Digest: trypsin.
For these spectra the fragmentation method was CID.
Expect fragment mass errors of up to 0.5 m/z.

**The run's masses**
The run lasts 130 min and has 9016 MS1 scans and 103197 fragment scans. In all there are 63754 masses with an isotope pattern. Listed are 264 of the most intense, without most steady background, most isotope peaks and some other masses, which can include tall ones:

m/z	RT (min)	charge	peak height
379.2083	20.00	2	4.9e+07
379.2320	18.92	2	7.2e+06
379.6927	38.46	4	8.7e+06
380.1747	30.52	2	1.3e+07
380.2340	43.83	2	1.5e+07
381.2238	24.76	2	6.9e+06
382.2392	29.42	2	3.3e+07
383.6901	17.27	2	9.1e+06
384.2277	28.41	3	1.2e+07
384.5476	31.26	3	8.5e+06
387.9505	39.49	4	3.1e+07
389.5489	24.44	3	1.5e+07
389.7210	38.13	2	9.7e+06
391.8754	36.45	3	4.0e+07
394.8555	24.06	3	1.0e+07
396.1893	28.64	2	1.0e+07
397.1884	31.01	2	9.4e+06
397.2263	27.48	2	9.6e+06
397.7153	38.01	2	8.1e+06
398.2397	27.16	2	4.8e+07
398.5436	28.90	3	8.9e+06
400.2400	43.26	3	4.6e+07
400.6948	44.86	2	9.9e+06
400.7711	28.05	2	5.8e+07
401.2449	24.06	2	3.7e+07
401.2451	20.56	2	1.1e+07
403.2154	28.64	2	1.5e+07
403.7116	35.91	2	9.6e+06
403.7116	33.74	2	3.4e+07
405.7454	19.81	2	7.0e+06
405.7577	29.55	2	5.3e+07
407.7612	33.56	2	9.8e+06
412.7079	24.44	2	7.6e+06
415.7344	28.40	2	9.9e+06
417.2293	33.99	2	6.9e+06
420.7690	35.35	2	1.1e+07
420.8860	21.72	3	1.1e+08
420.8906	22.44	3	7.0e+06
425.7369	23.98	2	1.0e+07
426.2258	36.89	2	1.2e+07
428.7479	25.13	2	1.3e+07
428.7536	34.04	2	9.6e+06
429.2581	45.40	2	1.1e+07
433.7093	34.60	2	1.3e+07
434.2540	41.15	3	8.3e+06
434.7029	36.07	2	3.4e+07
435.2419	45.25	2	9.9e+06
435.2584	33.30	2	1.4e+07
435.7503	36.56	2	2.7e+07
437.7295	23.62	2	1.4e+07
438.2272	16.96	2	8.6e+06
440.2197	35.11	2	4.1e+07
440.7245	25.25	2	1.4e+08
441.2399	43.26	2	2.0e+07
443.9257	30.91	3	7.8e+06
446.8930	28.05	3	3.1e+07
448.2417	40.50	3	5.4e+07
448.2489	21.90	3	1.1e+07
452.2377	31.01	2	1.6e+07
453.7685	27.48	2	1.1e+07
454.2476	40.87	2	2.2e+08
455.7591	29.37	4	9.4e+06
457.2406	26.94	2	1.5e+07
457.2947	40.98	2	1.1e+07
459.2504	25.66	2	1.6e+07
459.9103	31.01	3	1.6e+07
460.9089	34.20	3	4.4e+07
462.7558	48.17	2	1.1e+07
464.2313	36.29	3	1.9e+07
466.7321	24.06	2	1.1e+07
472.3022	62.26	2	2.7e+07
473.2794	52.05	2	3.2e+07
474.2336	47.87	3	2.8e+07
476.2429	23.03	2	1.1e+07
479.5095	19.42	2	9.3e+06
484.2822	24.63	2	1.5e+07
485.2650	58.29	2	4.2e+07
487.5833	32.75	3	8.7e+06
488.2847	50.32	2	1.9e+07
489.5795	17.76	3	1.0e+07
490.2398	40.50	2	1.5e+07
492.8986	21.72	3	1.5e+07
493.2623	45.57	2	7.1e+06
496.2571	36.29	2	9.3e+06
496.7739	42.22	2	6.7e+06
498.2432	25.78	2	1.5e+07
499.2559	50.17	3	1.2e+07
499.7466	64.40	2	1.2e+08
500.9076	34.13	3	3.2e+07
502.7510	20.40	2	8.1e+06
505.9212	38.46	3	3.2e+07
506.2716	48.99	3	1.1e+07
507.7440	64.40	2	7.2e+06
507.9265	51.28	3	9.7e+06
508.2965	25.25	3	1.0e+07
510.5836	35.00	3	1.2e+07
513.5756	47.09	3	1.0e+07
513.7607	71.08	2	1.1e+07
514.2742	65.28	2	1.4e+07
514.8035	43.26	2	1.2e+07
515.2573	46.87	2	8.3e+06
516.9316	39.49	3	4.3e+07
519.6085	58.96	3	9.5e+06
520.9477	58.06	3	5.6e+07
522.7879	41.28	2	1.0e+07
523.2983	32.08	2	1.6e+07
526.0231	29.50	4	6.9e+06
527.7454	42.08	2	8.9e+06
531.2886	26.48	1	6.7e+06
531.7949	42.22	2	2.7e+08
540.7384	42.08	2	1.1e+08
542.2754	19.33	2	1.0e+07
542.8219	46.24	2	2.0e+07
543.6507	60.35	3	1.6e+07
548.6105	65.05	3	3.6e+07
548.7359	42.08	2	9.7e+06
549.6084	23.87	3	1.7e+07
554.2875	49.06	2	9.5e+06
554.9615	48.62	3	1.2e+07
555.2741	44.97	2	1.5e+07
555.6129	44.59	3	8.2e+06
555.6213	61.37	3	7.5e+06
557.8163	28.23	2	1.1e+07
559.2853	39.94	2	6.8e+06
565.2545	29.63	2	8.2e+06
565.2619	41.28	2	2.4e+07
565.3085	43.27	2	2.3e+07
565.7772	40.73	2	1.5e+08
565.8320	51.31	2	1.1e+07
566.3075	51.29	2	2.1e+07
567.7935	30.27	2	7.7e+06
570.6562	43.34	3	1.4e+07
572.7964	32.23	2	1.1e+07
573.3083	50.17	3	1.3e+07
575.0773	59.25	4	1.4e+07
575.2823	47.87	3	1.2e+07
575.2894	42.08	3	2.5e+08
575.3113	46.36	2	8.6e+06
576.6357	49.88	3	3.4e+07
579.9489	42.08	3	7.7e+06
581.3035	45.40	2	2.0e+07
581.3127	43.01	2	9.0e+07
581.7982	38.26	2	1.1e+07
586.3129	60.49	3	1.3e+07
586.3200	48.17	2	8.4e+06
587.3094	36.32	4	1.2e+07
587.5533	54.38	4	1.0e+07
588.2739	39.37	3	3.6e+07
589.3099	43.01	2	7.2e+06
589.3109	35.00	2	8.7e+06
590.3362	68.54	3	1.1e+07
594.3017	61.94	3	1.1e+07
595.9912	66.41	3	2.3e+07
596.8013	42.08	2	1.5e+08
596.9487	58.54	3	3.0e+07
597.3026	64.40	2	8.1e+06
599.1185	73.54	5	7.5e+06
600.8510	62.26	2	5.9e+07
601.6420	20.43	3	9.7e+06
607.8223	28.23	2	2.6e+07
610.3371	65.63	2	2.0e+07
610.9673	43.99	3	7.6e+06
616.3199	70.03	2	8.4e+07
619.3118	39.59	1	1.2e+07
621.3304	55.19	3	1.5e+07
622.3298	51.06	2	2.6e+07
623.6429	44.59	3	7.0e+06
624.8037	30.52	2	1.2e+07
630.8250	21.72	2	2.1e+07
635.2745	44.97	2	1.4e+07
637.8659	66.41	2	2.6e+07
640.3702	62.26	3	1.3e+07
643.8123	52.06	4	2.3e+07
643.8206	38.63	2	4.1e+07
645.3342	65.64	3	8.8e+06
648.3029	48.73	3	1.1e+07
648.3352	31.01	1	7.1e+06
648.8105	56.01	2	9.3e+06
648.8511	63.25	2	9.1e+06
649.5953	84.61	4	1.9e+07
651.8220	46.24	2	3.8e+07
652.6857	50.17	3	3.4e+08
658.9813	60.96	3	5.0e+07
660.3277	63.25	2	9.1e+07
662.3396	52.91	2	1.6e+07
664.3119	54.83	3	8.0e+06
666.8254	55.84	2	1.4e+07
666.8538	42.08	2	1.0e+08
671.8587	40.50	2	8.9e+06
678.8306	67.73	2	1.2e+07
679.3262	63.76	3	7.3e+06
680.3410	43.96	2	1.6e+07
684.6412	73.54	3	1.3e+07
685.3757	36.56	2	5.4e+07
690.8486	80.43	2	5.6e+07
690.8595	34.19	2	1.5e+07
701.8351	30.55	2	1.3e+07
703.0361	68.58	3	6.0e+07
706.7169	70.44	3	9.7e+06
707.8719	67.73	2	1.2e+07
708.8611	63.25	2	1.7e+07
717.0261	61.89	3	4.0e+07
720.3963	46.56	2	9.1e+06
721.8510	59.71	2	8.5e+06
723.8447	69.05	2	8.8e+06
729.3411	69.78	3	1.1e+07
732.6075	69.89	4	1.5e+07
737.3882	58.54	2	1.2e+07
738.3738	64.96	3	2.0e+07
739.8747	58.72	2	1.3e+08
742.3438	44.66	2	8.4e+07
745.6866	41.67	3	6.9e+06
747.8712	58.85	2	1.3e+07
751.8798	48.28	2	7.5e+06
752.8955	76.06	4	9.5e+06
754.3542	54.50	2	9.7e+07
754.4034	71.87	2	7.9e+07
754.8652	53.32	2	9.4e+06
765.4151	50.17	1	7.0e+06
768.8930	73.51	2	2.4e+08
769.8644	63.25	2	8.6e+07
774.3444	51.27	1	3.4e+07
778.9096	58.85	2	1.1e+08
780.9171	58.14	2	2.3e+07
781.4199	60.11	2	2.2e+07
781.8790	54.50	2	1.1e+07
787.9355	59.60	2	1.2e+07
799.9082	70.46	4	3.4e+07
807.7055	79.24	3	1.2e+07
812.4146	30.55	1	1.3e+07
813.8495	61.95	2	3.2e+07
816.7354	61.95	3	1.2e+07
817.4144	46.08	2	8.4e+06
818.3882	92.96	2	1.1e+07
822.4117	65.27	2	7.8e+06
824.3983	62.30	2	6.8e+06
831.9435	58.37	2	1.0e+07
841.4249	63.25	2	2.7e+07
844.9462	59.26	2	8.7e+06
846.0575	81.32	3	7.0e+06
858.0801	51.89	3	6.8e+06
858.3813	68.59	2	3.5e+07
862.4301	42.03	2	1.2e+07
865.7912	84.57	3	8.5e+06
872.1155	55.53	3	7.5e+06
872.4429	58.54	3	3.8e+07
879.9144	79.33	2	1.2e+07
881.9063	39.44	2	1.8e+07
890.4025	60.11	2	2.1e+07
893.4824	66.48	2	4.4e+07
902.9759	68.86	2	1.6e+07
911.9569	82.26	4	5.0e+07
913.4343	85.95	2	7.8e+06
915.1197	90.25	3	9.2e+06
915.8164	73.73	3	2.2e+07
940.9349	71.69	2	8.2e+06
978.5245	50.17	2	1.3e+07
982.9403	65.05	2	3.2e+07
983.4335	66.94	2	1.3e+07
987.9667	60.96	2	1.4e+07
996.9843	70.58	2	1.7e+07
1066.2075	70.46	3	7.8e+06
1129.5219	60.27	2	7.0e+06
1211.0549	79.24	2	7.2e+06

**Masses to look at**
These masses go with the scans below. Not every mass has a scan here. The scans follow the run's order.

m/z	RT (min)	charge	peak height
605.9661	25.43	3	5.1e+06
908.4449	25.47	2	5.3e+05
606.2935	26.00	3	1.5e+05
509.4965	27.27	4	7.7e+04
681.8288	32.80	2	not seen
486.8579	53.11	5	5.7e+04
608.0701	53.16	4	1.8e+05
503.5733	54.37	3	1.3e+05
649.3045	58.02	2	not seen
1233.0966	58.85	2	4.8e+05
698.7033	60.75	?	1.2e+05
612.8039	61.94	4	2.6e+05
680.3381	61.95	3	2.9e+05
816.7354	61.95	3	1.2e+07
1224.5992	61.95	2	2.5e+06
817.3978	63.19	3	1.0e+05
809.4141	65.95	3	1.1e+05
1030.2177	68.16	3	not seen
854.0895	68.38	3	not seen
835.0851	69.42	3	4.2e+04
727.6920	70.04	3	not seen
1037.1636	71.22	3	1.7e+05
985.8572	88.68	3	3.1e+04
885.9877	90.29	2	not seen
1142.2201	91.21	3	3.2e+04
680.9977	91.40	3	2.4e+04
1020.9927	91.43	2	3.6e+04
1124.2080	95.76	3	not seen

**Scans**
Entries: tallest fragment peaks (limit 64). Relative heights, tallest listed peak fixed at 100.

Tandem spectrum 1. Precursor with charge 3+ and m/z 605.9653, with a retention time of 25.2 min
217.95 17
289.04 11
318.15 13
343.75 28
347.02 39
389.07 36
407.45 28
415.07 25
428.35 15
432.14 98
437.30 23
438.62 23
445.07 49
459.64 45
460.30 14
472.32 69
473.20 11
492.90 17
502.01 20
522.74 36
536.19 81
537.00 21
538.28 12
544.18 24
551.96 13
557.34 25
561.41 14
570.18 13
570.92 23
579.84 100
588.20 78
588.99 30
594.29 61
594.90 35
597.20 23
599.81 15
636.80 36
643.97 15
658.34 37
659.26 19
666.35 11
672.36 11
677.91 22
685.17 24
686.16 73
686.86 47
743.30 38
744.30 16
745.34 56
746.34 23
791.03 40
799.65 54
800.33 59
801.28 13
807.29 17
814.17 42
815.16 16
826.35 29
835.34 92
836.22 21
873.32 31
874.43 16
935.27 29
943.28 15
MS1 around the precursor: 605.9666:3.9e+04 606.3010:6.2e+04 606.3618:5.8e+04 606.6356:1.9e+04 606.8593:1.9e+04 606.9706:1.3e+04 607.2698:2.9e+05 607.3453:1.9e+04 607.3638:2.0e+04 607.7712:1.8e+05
Explained peaks: 217.95 y2, 445.07 y4, 544.18 y5, 658.34 y6, 745.34 y7, 873.32 y8, 437.30 y8++, 502.01 y9++, 666.35 y12++, 685.17 b6, 814.17 b7, 943.28 b8, 472.32 b8++, 536.19 b9++, 579.84 b10++, 636.80 b11++, 686.16 b12++, 743.30 b13++, 800.33 b14++, 835.34 b15++, 597.20 b5-NH3, 659.26 y6 isotope, 746.34 y7 isotope, 815.16 b7 isotope, 874.43 y8 isotope
Rank 1: RQAEEAEEQSNVNLAK
Confidence: 99%
Other possibilities: -

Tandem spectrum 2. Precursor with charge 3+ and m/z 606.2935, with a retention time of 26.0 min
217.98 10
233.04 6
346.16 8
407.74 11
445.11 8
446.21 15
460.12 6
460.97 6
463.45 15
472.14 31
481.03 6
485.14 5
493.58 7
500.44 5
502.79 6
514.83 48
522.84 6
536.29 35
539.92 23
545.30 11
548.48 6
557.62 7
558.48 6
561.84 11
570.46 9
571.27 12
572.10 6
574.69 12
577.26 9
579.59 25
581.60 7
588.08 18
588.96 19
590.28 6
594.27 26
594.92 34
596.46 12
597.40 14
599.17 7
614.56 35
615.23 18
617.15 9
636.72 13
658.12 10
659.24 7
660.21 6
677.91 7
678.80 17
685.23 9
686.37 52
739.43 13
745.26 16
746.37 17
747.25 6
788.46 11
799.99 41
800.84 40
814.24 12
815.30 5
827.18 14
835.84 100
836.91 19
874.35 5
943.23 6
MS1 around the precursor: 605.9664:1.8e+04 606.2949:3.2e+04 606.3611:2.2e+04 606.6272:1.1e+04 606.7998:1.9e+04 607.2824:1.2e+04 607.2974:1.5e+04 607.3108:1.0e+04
Against scan 1, this peptide measures about 0.98 Da heavier. Recurring here: scan 1's b7, b8, b8++, b9++, b10++, b11++, b12++ and y2.
Explained peaks: 217.98 y2, 446.21 y4, 545.30 y5, 746.37 y7, 874.35 y8, 485.14 b4, 685.23 b6, 814.24 b7, 407.74 b7++, 943.23 b8, 472.14 b8++, 536.29 b9++, 579.59 b10++, 636.72 b11++, 686.37 b12++, 835.84 b15++, 747.25 y7 isotope, 815.30 b7 isotope
Rank 1: RQAEEAEEQSNVN(deam)LAK
Confidence: 85%
Other possibilities: none of these (confidence 15%)

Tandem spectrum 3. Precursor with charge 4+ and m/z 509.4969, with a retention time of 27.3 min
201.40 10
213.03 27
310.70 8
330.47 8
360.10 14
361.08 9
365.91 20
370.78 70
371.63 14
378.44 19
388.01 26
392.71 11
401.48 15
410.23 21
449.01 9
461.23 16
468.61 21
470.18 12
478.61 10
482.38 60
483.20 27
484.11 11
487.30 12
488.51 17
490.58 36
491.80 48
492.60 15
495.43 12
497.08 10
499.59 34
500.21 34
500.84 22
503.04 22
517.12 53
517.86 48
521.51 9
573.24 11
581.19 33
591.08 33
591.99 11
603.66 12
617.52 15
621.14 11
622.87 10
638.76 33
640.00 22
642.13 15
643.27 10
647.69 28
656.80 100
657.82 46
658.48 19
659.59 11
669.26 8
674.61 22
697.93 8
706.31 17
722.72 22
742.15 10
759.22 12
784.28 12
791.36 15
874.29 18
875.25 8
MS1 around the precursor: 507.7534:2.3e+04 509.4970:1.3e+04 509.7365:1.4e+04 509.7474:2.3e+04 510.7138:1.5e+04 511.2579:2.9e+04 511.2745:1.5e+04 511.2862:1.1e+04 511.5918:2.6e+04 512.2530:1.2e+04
Explained peaks: 517.12 y8++, 581.19 y9++, 638.76 y10++, 674.61 y11++, 482.38 y12+++, 591.08 b5, 759.22 b7, 874.29 b8, 573.24 b5-H2O, 591.99 b5 isotope, 875.25 b8 isotope
Rank 1: REDCSPADKPYIEEARR
Confidence: 99%
Other possibilities: -

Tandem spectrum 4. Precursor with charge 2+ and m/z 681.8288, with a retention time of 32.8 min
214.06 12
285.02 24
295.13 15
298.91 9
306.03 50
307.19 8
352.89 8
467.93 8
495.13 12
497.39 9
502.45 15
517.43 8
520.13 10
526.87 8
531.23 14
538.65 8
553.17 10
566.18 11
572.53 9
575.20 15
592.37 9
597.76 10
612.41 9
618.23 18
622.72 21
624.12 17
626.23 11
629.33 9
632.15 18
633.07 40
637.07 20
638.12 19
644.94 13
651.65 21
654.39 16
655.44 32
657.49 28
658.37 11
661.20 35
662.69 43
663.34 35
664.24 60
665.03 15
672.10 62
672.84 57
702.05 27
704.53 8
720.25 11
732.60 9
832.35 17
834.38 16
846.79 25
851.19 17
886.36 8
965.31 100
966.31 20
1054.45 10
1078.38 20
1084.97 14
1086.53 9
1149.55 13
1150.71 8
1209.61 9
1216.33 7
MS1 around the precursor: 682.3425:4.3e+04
Explained peaks: 633.07 y5, 720.25 y6, 851.19 y7, 965.31 y8, 1078.38 y9, 1149.55 y10, 575.20 y10++, 632.15 y11++, 214.06 b2, 285.02 b3, 1216.33 b11, 495.13 b5-NH3, 626.23 b6-NH3, 672.84 p-H2O++, 966.31 y8 isotope, 1150.71 y10 isotope
Rank 1: VNALNMSDAHYK
Confidence: 50%
Other possibilities: VNAINMSDAHYK (confidence 50%)

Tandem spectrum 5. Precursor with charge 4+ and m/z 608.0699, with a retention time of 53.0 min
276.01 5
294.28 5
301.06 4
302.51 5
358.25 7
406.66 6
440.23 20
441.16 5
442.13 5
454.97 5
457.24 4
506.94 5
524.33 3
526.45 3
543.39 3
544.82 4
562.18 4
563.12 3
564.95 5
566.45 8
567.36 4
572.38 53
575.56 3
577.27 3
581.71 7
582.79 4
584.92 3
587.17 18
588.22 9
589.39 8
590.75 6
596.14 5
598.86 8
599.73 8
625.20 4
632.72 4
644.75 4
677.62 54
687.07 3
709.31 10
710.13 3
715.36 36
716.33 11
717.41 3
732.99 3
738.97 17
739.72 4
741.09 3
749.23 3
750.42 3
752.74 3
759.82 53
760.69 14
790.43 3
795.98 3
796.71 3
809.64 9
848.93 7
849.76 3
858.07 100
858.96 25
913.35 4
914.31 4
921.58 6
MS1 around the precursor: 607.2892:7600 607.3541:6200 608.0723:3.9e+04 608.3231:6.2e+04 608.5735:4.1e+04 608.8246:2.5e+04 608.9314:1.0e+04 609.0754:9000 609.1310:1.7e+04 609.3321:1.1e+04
Explained peaks: 644.75 y10++, 709.31 y11++, 759.82 y12++, 809.64 y13++, 858.07 y14++, 572.38 y14+++, 440.23 b4, 587.17 b5, 715.36 b6, 716.33 b6 isotope
Rank 1: RALVFQPVTELKDQTDFEHR
Confidence: 99%
Other possibilities: -

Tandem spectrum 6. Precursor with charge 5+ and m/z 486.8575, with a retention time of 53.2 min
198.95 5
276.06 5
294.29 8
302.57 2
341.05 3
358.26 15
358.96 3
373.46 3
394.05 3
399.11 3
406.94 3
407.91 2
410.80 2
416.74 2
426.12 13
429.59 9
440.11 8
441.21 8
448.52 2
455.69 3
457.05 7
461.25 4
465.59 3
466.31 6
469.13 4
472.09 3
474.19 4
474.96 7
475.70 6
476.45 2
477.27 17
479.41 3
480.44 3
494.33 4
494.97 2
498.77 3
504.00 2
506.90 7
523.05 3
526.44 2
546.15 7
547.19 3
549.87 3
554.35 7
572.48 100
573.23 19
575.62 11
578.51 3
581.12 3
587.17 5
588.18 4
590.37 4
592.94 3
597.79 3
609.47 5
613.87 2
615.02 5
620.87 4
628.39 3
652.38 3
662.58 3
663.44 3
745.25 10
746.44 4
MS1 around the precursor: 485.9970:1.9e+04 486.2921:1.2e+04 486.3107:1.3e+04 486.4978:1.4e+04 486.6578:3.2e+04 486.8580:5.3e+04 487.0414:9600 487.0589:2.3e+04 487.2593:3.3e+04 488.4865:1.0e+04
Explained peaks: 572.48 y14+++, 341.05 b3, 440.11 b4, 587.17 b5, 358.26 b6++
Rank 1: RALVFQPVTELKDQTDFEHR with an M+1 precursor
Confidence: 90%
Other possibilities: -

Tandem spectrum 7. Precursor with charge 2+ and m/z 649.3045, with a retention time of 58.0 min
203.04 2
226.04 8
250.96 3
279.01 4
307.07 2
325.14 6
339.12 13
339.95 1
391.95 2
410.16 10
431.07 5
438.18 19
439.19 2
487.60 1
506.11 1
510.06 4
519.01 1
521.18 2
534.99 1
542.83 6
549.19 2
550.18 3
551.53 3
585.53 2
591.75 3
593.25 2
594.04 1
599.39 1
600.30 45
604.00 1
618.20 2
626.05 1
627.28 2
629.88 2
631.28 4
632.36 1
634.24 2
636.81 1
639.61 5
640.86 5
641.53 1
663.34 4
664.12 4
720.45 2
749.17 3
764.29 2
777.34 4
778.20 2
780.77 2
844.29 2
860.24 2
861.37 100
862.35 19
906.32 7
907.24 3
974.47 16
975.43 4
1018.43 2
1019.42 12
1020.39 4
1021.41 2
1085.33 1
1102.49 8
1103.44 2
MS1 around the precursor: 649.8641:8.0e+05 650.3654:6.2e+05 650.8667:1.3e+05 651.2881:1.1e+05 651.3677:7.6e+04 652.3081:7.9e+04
Explained peaks: 777.34 y7, 906.32 y8, 1019.42 y9, 279.01 b2, 521.18 b4, 634.24 b5, 749.17 b6, 1018.43 b9-H2O, 250.96 a2, 778.20 y7 isotope, 1020.39 y9 isotope
Rank 1: FMIELDGTEN(deam)K
Confidence: 75%
Other possibilities: none of these (confidence 25%)

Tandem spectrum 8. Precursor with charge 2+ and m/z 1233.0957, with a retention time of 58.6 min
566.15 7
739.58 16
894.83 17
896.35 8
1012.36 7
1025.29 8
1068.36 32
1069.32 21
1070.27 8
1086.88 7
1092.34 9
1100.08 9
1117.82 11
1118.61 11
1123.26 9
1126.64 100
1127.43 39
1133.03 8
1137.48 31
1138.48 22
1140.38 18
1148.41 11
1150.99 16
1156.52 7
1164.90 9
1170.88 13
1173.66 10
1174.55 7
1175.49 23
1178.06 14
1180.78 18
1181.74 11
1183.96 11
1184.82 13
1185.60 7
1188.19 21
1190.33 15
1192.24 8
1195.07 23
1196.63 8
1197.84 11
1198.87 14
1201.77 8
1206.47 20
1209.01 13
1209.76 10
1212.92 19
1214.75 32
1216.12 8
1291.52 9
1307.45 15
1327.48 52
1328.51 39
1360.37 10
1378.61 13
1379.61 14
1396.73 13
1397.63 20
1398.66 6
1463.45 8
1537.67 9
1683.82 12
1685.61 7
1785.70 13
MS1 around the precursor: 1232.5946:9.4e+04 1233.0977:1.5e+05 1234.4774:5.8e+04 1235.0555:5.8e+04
Explained peaks: 1012.36 y10, 1140.38 y12, 1328.51 y14, 1785.70 y18, 1126.64 y23++, 896.35 b9, 1137.48 b11, 1396.73 b14, 1683.82 b17, 1206.47 b12-H2O, 1307.45 b13-H2O, 1378.61 b14-H2O, 1379.61 b14-NH3, 1537.67 b16-NH3, 1138.48 b11 isotope
Rank 1: VIPAADLSEQISTAGTEASGTGN(deam)M(ox)K
Confidence: 45%
Other possibilities: VIPAADLSEQISTAGTEASGTGNM(ox)K with an M+1 precursor (confidence 5%); none of these (confidence 50%)

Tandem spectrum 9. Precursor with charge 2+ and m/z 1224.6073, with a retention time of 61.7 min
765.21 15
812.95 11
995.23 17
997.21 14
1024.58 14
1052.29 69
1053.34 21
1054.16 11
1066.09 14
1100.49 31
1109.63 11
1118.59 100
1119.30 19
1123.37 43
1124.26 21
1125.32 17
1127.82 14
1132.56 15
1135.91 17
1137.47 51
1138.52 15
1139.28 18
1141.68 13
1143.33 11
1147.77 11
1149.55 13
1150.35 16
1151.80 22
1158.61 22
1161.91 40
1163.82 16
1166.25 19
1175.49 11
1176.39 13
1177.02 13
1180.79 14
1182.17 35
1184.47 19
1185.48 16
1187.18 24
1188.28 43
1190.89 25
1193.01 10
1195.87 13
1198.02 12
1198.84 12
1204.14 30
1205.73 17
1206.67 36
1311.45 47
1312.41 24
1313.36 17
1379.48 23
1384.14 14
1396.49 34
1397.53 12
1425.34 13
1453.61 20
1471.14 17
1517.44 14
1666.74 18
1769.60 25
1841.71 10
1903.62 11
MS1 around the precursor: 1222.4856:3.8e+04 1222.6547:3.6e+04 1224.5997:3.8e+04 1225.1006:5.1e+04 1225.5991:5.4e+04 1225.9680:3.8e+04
Explained peaks: 765.21 y8, 995.23 y10, 1052.29 y11, 1123.37 y12, 1311.45 y14, 1118.59 y23++, 1137.47 b11, 1396.49 b14, 1453.61 b15, 1841.71 b19, 1379.48 b14-NH3, 1666.74 b17-NH3, 1053.34 y11 isotope, 1124.26 y12 isotope, 1138.52 b11 isotope, 1312.41 y14 isotope, 1397.53 b14 isotope
Rank 1: VIPAADLSEQISTAGTEASGTGNMK
Confidence: 90%
Other possibilities: -

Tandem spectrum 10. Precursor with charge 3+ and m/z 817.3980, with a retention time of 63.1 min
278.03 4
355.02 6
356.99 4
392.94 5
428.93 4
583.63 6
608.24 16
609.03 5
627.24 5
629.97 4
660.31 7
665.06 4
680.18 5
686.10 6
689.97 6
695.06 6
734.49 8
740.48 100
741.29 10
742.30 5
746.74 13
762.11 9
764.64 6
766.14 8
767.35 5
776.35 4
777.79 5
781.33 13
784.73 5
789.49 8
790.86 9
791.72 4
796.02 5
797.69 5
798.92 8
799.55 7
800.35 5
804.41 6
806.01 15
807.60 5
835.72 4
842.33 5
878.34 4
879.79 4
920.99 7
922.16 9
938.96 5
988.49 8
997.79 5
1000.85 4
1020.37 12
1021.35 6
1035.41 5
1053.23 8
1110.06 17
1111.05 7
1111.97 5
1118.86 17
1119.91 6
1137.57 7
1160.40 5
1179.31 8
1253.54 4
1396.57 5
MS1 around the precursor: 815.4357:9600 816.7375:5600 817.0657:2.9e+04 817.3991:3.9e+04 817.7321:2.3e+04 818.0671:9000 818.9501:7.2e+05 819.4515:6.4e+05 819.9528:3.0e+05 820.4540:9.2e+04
Explained peaks: 278.03 y2, 392.94 y3, 608.24 y6, 695.06 y7, 766.14 y8, 1053.23 y11, 1118.86 y23++, 680.18 b7, 1137.57 b11, 1396.57 b14, 1110.06 y23-H2O++, 1020.37 b22-H2O++ or b22-NH3++
Rank 1: VIPAADLSEQISTAGTEASGTGN(deam)MK with an M+1 precursor
Confidence: 75%
Other possibilities: none of these (confidence 25%)

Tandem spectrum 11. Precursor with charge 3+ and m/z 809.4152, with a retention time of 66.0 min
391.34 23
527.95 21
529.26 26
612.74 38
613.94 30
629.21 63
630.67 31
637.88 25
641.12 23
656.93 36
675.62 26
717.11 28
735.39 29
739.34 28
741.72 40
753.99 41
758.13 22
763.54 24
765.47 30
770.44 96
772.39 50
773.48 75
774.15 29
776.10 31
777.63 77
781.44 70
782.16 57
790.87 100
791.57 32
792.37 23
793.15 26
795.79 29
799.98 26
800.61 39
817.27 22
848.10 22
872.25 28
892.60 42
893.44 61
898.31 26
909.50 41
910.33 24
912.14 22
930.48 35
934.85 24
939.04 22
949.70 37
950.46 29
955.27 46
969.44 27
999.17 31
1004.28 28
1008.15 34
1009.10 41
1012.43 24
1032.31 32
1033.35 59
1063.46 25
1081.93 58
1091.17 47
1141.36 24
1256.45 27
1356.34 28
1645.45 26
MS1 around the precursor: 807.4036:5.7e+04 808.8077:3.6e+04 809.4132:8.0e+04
Explained peaks: 781.44 y7, 391.34 y7++, 909.50 y8, 893.44 y15++, 949.70 y16++, 1063.46 y18++, 641.12 b7, 770.44 b8, 1256.45 b12, 629.21 b12++, 872.25 b16++, 1091.17 b20++, 910.33 y8 isotope
Rank 1: GGSVQVLEDQ(deam)ELTC(cam)QPEPLVVK
Confidence: 40%
Other possibilities: GGSVQVLEDQELTC(cam)QPEPLVVK with an M+1 precursor (confidence 30%); none of these (confidence 30%)

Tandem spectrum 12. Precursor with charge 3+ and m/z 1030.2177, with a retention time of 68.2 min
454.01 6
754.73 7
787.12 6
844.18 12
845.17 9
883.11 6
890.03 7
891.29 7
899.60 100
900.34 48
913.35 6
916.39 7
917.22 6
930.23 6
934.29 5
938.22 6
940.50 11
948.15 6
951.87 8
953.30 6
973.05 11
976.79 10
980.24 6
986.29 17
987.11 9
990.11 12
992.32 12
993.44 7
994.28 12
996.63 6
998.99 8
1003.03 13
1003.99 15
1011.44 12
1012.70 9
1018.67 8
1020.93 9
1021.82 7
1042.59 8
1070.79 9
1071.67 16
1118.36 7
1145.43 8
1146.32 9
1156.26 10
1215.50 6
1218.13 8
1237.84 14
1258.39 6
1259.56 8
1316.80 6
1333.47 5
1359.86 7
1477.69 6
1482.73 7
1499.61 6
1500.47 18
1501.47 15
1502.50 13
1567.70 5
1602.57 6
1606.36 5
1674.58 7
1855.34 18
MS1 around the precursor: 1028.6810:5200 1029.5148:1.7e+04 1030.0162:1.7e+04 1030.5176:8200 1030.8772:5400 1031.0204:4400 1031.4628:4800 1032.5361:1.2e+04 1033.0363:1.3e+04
Explained peaks: 787.12 y15++, 986.29 y19++, 1042.59 y20++, 1156.26 y23++, 1237.84 y24++, 1020.93 b20++, 1011.44 b20-H2O++
Rank 1: VLASNEYGIGLPAETAEPVKVSEPPLPPGR with an M+1 precursor
Confidence: 30%
Other possibilities: VLASN(deam)EYGIGLPAETAEPVKVSEPPLPPGR (confidence 25%); none of these (confidence 45%)

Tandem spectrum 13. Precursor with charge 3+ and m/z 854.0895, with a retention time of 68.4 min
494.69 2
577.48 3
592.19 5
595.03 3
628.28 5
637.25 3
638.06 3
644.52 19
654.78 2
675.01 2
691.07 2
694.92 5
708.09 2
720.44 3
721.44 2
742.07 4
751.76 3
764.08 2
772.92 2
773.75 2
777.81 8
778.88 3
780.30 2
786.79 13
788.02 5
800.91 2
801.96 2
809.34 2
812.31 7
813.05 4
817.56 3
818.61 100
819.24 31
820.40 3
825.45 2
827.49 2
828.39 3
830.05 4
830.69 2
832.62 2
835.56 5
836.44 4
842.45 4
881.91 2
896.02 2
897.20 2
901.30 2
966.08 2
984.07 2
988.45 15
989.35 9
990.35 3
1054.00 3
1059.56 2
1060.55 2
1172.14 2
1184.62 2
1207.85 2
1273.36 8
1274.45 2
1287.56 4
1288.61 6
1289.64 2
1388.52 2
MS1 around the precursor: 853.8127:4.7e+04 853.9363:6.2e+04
Explained peaks: 720.44 y6, 988.45 y9, 1059.56 y10, 1287.56 y12, 644.52 y12++, 694.92 y13++, 1273.36 b11, 637.25 b11++, 786.79 b14++, 989.35 y9 isotope, 1274.45 b11 isotope
Rank 1: EC(cam)PEGHVVTYTPMAPGNYLIAIK
Confidence: 90%
Other possibilities: -

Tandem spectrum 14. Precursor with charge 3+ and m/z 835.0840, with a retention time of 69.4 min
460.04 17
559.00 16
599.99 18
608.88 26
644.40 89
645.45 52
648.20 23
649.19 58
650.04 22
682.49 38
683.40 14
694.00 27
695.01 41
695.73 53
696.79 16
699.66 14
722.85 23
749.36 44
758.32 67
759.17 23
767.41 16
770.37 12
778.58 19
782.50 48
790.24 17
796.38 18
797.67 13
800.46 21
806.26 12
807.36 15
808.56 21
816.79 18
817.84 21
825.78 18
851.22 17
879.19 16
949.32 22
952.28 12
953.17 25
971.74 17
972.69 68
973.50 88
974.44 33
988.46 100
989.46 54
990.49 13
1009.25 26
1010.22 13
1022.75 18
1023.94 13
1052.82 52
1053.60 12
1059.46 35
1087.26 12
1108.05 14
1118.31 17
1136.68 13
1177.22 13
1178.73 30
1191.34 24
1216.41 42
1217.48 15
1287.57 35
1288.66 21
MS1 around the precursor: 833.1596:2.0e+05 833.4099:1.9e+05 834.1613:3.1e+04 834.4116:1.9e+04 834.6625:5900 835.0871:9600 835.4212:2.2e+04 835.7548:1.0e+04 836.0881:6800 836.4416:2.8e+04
Against scan 13, the neutral mass is about 57.02 Da lighter. Recurring here: scan 13's y9, y10, y12, y12++ and y13++. Moved by the same mass, divided by the ion's charge: scan 13's b11 to 1216.41, b11++ to 608.88, b14++ to 758.32.
Explained peaks: 988.46 y9, 1059.46 y10, 1287.57 y12, 644.40 y12++, 695.01 y13++, 682.49 y19+++, 851.22 b8, 952.28 b9, 1216.41 b11, 608.88 b11++, 722.85 b13++, 758.32 b14++, 648.20 b12-H2O++, 749.36 b14-H2O++, 989.46 y9 isotope, 1217.48 b11 isotope, 1288.66 y12 isotope
Rank 1: ECPEGHVVTYTPMAPGNYLIAIK
Confidence: 99%
Other possibilities: -

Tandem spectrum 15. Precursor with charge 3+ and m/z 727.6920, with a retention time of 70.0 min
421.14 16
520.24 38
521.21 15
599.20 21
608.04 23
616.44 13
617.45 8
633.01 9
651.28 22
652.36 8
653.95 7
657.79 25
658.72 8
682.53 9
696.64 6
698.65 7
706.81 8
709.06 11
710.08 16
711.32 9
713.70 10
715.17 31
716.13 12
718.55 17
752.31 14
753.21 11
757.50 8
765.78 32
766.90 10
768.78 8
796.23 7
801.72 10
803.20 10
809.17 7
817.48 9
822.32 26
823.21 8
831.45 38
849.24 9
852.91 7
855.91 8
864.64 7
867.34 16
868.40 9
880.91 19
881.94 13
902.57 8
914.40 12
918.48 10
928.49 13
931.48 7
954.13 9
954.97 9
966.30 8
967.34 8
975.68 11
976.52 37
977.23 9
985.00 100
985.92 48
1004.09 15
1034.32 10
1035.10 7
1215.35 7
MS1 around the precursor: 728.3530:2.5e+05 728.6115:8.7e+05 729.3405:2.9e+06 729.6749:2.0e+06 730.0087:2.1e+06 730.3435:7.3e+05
Explained peaks: 421.14 y3, 520.24 y4, 651.28 y5, 752.31 y6, 867.34 y7, 966.30 y8, 985.00 y16++, 1034.32 y17++, 1215.35 b10, 657.79 b11++, 715.17 b12++, 765.78 b13++, 831.45 b14++, 880.91 b15++, 1004.09 b17++, 796.23 y13-H2O++, 822.32 b14-H2O++, 599.20 y10++ or b10-H2O++, 521.21 y4 isotope, 652.36 y5 isotope, 868.40 y7 isotope
Rank 1: IVDEDYHLTEVDTMVFVR
Confidence: 99%
Other possibilities: -

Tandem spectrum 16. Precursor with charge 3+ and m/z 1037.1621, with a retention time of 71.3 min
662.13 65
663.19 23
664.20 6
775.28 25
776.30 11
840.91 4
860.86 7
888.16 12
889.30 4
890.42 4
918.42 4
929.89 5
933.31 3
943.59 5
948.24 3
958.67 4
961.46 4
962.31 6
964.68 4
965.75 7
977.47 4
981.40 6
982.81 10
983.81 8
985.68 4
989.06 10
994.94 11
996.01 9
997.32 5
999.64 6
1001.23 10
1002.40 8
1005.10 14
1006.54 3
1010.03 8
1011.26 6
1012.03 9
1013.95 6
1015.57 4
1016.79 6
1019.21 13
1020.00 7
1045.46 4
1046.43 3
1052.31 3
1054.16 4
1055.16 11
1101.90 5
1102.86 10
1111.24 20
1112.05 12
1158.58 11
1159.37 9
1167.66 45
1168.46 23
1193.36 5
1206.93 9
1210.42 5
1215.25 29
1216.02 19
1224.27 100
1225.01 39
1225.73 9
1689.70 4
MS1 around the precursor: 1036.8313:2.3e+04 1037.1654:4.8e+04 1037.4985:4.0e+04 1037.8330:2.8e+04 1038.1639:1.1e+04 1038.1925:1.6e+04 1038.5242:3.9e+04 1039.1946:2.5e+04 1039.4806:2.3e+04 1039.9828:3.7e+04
Explained peaks: 662.13 y5, 775.28 y6, 888.16 y7, 1001.23 y8, 1689.70 y15, 860.86 b16++, 961.46 b18++, 1005.10 b19++, 1111.24 b21++, 1167.66 b22++, 1224.27 b23++, 1158.58 b22-H2O++, 663.19 y5 isotope, 776.30 y6 isotope, 889.30 y7 isotope
Rank 1: DGVHDIPEDAQLETAENSSVIIIPEC(cam)TR with an M+1 precursor
Confidence: 75%
Other possibilities: DGVHDIPEDAQLETAEN(deam)SSVIIIPEC(cam)TR (confidence 10%); none of these (confidence 15%)

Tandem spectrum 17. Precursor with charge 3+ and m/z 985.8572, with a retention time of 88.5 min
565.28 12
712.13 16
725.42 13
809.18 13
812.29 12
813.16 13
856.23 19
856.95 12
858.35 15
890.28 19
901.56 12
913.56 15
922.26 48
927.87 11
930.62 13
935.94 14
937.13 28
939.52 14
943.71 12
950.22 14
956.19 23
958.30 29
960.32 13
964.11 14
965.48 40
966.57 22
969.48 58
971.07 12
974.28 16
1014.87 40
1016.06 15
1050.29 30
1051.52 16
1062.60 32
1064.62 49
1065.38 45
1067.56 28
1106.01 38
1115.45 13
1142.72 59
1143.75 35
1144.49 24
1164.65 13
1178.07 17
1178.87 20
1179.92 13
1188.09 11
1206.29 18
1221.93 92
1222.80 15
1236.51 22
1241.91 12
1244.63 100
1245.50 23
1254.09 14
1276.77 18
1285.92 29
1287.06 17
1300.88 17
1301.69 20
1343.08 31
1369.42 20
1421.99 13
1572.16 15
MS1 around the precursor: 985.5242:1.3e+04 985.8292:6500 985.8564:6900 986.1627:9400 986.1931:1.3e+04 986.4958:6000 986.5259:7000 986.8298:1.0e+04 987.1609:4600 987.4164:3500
Explained peaks: 813.16 y14++, 922.26 y16++, 965.48 y17++, 1014.87 y18++, 1064.62 y19++, 1142.72 y21++, 1178.07 y22++, 1221.93 y23++, 1285.92 y24++, 939.52 y7-NH3
Rank 1: ISALQSAGVVVSMSPAQLGTTIYKEFEK with an M+1 precursor
Confidence: 85%
Other possibilities: none of these (confidence 15%)

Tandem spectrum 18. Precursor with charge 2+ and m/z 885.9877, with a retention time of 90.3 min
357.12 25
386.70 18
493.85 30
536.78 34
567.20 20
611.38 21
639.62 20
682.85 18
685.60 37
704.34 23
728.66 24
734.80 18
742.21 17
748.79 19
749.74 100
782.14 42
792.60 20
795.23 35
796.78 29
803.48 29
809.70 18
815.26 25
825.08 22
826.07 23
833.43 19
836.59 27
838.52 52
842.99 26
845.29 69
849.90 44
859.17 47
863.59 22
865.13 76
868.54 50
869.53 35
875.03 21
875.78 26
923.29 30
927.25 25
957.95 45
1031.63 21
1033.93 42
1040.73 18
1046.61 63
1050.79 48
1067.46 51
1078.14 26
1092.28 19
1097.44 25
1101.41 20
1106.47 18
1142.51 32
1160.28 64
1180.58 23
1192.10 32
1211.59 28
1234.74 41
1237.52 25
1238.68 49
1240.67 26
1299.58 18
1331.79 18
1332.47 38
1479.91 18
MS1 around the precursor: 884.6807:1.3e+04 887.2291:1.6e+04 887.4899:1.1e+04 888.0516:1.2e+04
Explained peaks: 704.34 y6, 1046.61 y10, 1160.28 y12, 611.38 b6, 1067.46 b12, 1180.58 b13
Rank 1: DVLILGGGDGGILCEIVK
Confidence: 25%
Other possibilities: none of these (confidence 75%)

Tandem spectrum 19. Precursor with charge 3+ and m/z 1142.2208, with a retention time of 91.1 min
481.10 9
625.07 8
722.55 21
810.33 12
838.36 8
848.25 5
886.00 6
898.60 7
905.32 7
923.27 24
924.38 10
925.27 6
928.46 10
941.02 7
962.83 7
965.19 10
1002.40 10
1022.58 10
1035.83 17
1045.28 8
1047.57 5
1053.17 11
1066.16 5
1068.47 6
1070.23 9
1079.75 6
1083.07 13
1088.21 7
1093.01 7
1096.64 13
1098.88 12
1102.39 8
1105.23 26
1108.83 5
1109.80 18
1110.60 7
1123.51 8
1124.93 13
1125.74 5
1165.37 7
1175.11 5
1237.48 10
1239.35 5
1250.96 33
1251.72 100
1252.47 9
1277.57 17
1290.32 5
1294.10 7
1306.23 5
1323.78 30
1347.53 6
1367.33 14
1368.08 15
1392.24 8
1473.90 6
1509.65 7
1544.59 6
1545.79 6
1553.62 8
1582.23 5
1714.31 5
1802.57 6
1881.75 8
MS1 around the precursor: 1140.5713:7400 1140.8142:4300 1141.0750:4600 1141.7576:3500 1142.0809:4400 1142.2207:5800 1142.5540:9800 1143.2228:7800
Explained peaks: 838.36 y7, 941.02 y17++, 1066.16 y19++, 1250.96 y22++, 810.33 b8, 923.27 b9, 965.19 b18++, 1079.75 b20++, 1237.48 b23++, 1367.33 b25++, 905.32 b9-H2O, 1002.40 b10-H2O, 1022.58 y9 or y18++, 924.38 b9 isotope
Rank 1: SHNTDAALLPC(cam)ISYPAFALDDEALFSQTLDK with an M+1 precursor
Confidence: 85%
Other possibilities: none of these (confidence 15%)

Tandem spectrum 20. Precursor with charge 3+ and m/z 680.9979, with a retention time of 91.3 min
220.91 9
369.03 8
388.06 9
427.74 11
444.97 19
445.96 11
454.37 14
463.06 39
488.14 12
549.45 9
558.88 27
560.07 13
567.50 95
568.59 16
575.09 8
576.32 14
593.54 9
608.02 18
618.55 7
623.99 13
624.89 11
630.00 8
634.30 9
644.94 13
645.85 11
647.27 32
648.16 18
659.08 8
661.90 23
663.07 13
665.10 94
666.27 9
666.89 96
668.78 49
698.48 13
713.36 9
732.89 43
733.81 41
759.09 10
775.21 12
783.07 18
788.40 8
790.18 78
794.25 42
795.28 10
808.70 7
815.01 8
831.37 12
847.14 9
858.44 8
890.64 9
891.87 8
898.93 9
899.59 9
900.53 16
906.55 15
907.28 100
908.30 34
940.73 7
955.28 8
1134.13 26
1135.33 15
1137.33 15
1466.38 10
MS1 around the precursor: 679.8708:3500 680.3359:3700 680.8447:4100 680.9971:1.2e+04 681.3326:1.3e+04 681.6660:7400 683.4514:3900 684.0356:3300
Explained peaks: 463.06 y4, 576.32 y5, 647.27 y6, 775.21 y7, 388.06 y7++, 567.50 y10++, 794.25 b6, 907.28 b7, 732.89 b12++, 790.18 b13++, 890.64 b15++, 955.28 y16-H2O++, 648.16 y6 isotope, 795.28 b6 isotope, 908.30 b7 isotope
Rank 1: IEFEQFLPMMQAISNN(deam)K
Confidence: 50%
Other possibilities: IEFEQFLPMMQAISN(deam)NK (confidence 40%); IEFEQFLPMMQ(deam)AISNNK (confidence 5%)

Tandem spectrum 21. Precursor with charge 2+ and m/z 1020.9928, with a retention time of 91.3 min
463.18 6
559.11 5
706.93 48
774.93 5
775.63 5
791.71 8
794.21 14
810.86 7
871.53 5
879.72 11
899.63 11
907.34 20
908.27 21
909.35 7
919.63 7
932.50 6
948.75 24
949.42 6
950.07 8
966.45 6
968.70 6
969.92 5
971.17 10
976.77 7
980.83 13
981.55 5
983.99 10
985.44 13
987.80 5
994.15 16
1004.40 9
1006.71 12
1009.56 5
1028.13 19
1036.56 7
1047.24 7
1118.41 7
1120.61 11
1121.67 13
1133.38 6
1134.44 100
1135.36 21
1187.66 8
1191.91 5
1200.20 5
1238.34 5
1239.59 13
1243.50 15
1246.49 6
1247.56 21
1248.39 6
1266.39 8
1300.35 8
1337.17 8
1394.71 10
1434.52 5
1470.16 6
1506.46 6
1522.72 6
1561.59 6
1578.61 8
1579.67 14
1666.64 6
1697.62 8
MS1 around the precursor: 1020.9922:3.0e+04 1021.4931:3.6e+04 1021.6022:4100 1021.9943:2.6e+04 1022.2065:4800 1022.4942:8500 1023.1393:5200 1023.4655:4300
Explained peaks: 463.18 y4, 1134.44 y10, 1247.56 y11, 1522.72 y13, 794.21 b6, 907.34 b7, 1004.40 b8, 1266.39 b10, 1578.61 b13, 1118.41 b9-NH3, 1561.59 b13-NH3, 1394.71 y12 or b11
Rank 1: IEFEQFLPMMQAISNN(deam)K
Confidence: 45%
Other possibilities: IEFEQFLPMMQAISN(deam)NK (confidence 35%); IEFEQFLPMMQ(deam)AISNNK (confidence 20%)

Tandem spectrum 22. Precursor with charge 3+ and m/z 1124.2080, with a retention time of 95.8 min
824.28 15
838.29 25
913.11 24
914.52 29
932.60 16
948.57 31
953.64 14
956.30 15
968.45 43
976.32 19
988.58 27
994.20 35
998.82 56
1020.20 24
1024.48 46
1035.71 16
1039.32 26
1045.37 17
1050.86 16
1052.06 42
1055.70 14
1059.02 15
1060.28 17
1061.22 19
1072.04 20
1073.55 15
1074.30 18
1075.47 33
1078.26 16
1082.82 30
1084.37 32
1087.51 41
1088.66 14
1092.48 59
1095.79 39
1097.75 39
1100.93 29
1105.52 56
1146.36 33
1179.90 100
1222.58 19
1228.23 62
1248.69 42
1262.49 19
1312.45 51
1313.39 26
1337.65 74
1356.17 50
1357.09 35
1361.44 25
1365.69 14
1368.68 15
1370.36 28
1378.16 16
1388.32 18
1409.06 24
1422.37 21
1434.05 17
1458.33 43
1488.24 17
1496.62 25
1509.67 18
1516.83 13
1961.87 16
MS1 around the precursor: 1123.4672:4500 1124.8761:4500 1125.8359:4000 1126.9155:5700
Explained peaks: 1312.45 y25++, 824.28 b15++, 1248.69 b23++, 1075.47 b20++ or b31+++
Rank 1: ERLGSFGSITRQQEGEASSQDMTAQVTSPSGK with an M+1 precursor
Confidence: 30%
Other possibilities: none of these (confidence 70%)

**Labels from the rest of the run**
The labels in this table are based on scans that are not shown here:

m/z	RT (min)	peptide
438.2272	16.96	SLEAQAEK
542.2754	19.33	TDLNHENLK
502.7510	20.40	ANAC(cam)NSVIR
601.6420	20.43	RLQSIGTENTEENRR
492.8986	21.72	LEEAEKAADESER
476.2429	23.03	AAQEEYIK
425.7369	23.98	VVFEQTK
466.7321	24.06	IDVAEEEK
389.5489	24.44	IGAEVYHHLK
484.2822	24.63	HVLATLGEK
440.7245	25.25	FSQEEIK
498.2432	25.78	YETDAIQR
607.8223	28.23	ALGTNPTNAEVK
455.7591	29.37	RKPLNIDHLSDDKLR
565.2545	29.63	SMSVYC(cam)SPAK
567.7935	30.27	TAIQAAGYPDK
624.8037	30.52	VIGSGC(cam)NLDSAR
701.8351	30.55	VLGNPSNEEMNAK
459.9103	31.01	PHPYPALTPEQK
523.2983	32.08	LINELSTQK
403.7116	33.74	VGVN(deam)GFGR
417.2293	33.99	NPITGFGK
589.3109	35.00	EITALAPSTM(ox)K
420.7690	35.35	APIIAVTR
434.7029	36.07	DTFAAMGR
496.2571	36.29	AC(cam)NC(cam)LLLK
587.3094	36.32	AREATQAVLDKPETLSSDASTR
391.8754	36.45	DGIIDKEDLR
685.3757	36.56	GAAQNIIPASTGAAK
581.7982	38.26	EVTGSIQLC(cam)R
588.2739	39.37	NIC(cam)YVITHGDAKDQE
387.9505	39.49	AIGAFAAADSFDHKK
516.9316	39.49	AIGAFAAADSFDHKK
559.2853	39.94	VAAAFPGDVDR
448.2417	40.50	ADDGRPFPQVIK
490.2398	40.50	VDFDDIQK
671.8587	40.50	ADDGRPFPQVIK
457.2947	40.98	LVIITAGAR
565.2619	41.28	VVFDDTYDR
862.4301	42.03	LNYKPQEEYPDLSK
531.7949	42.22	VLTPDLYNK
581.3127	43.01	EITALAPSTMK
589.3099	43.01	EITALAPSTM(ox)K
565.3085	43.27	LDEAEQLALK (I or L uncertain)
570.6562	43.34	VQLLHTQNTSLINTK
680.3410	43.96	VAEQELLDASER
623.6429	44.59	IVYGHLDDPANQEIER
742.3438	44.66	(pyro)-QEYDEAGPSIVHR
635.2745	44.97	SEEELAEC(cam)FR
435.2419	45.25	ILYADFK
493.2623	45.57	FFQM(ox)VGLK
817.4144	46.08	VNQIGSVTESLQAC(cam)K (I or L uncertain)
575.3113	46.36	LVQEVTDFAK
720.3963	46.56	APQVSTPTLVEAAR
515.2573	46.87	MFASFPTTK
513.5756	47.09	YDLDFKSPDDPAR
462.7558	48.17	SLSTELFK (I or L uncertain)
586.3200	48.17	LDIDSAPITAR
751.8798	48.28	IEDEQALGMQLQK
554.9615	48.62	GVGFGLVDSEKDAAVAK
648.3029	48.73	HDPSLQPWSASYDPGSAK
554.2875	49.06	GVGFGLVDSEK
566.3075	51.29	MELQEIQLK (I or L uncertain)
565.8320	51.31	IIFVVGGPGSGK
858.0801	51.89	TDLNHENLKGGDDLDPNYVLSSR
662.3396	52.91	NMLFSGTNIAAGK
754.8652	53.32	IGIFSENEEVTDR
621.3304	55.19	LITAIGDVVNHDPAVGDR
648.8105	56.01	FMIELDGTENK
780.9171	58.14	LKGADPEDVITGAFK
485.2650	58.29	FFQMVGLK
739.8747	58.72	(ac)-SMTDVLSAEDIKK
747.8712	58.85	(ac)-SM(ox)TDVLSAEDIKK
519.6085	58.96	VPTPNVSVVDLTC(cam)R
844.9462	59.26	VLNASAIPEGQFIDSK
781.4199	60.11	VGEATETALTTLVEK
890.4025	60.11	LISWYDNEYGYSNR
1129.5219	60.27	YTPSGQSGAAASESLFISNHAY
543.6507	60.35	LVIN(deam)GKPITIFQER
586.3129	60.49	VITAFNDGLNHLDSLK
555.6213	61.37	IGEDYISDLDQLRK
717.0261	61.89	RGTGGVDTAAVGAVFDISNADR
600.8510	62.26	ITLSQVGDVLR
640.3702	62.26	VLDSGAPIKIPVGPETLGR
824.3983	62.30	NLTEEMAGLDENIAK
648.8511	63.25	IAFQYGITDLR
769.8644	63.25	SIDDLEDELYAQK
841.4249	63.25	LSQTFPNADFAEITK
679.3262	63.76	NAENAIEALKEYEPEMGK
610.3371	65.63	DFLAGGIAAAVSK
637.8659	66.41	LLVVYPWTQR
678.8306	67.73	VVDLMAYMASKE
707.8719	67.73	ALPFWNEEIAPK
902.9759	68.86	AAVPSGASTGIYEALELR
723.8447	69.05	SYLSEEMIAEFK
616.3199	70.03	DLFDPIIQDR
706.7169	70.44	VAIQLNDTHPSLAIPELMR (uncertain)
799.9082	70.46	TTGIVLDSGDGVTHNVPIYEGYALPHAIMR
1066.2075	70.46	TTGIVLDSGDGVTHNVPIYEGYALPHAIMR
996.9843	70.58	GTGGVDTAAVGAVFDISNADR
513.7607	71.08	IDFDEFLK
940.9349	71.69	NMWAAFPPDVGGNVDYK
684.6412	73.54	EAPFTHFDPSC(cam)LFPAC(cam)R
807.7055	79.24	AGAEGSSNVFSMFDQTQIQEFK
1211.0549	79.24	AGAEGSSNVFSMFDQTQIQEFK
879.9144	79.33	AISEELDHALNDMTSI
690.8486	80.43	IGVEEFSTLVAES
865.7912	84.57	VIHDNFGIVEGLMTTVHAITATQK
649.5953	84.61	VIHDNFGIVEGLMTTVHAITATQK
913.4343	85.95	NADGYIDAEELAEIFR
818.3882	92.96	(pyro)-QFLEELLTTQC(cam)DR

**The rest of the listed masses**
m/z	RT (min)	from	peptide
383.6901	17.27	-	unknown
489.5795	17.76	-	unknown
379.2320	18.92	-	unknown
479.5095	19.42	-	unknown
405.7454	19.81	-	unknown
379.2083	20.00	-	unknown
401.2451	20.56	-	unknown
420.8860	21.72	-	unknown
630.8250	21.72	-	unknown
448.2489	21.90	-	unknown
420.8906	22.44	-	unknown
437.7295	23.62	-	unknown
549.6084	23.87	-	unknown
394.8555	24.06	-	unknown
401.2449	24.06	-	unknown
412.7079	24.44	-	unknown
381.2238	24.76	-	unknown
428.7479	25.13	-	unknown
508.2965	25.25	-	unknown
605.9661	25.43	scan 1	RQAEEAEEQSNVNLAK
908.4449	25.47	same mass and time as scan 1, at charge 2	RQAEEAEEQSNVNLAK
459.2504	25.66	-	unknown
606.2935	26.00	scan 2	RQAEEAEEQSNVN(deam)LAK
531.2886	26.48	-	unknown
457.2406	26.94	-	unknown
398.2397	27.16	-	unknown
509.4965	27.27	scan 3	REDCSPADKPYIEEARR
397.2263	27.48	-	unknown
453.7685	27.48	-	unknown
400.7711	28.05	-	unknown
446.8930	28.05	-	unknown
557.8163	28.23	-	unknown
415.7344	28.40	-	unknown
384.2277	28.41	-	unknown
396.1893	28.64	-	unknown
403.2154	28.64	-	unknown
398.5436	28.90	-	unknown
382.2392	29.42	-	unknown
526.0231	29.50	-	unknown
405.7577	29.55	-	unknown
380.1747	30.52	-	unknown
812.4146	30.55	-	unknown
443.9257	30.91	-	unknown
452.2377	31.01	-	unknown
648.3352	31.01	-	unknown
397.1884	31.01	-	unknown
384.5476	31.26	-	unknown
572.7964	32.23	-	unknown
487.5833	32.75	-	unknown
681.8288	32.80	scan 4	VNALNMSDAHYK (I or L uncertain)
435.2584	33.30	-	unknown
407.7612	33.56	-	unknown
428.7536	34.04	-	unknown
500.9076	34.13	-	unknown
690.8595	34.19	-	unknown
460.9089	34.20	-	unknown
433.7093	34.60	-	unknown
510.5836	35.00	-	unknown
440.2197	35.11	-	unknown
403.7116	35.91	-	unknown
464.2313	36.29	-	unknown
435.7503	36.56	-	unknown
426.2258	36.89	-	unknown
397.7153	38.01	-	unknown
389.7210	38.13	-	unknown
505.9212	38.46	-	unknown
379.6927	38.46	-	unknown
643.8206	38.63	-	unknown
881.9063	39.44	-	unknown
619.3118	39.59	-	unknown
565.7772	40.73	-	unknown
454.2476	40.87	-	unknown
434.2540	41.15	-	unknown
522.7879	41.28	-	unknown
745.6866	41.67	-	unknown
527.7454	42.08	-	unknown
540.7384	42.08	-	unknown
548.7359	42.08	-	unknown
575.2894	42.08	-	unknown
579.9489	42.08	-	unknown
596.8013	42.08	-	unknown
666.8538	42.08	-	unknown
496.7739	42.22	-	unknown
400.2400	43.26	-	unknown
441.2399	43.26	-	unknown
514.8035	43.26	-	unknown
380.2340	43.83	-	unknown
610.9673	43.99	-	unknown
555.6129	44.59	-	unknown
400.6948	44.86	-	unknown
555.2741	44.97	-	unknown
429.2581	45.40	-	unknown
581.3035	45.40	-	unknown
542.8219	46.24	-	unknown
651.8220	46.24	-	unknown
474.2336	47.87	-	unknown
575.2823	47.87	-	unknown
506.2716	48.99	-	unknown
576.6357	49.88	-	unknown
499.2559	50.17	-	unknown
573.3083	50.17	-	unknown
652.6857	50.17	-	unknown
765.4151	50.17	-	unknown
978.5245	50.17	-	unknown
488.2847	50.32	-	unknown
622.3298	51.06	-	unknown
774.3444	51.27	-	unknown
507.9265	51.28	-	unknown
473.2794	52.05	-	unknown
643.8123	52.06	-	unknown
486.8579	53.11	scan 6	RALVFQPVTELKDQTDFEHR with an M+1 precursor
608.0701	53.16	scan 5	RALVFQPVTELKDQTDFEHR
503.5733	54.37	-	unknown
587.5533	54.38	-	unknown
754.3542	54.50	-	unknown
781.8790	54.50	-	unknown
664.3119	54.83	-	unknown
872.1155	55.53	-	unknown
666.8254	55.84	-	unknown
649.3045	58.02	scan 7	FMIELDGTEN(deam)K (uncertain)
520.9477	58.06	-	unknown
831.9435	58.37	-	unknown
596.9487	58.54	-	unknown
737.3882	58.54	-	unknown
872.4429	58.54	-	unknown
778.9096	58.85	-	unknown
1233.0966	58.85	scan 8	VIPAADLSEQISTAGTEASGTGN(deam)M(ox)K (only a guess)
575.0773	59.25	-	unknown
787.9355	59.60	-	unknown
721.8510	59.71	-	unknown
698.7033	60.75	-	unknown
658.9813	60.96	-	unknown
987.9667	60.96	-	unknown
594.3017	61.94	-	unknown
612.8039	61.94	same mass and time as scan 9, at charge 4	VIPAADLSEQISTAGTEASGTGNMK
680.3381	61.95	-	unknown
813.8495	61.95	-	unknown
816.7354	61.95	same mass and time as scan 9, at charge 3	VIPAADLSEQISTAGTEASGTGNMK
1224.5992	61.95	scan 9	VIPAADLSEQISTAGTEASGTGNMK
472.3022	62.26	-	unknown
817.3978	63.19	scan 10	VIPAADLSEQISTAGTEASGTGN(deam)MK with an M+1 precursor (uncertain)
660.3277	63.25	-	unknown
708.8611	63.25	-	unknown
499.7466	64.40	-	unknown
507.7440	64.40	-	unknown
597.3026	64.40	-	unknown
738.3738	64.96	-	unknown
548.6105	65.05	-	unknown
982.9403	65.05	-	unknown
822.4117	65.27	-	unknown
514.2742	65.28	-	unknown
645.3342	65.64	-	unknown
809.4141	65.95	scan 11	GGSVQVLEDQ(deam)ELTC(cam)QPEPLVVK (only a guess)
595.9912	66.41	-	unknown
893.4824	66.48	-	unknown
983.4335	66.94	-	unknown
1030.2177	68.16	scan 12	VLASNEYGIGLPAETAEPVKVSEPPLPPGR with an M+1 precursor (only a guess)
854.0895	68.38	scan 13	EC(cam)PEGHVVTYTPMAPGNYLIAIK
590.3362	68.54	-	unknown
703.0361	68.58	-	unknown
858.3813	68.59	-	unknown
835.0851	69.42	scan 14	ECPEGHVVTYTPMAPGNYLIAIK
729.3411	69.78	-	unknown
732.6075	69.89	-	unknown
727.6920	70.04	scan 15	IVDEDYHLTEVDTMVFVR
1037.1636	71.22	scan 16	DGVHDIPEDAQLETAENSSVIIIPEC(cam)TR with an M+1 precursor (uncertain)
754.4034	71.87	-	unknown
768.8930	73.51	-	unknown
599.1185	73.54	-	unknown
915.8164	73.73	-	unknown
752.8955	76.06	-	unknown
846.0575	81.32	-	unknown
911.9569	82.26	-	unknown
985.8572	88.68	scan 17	ISALQSAGVVVSMSPAQLGTTIYKEFEK with an M+1 precursor
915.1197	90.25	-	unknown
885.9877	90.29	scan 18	DVLILGGGDGGILCEIVK (only a guess)
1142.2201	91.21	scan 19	SHNTDAALLPC(cam)ISYPAFALDDEALFSQTLDK with an M+1 precursor
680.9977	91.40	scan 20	IEFEQFLPMMQAISNN(deam)K (site uncertain)
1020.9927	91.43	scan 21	IEFEQFLPMMQAISNN(deam)K (site uncertain)
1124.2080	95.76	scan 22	ERLGSFGSITRQQEGEASSQDMTAQVTSPSGK with an M+1 precursor (only a guess)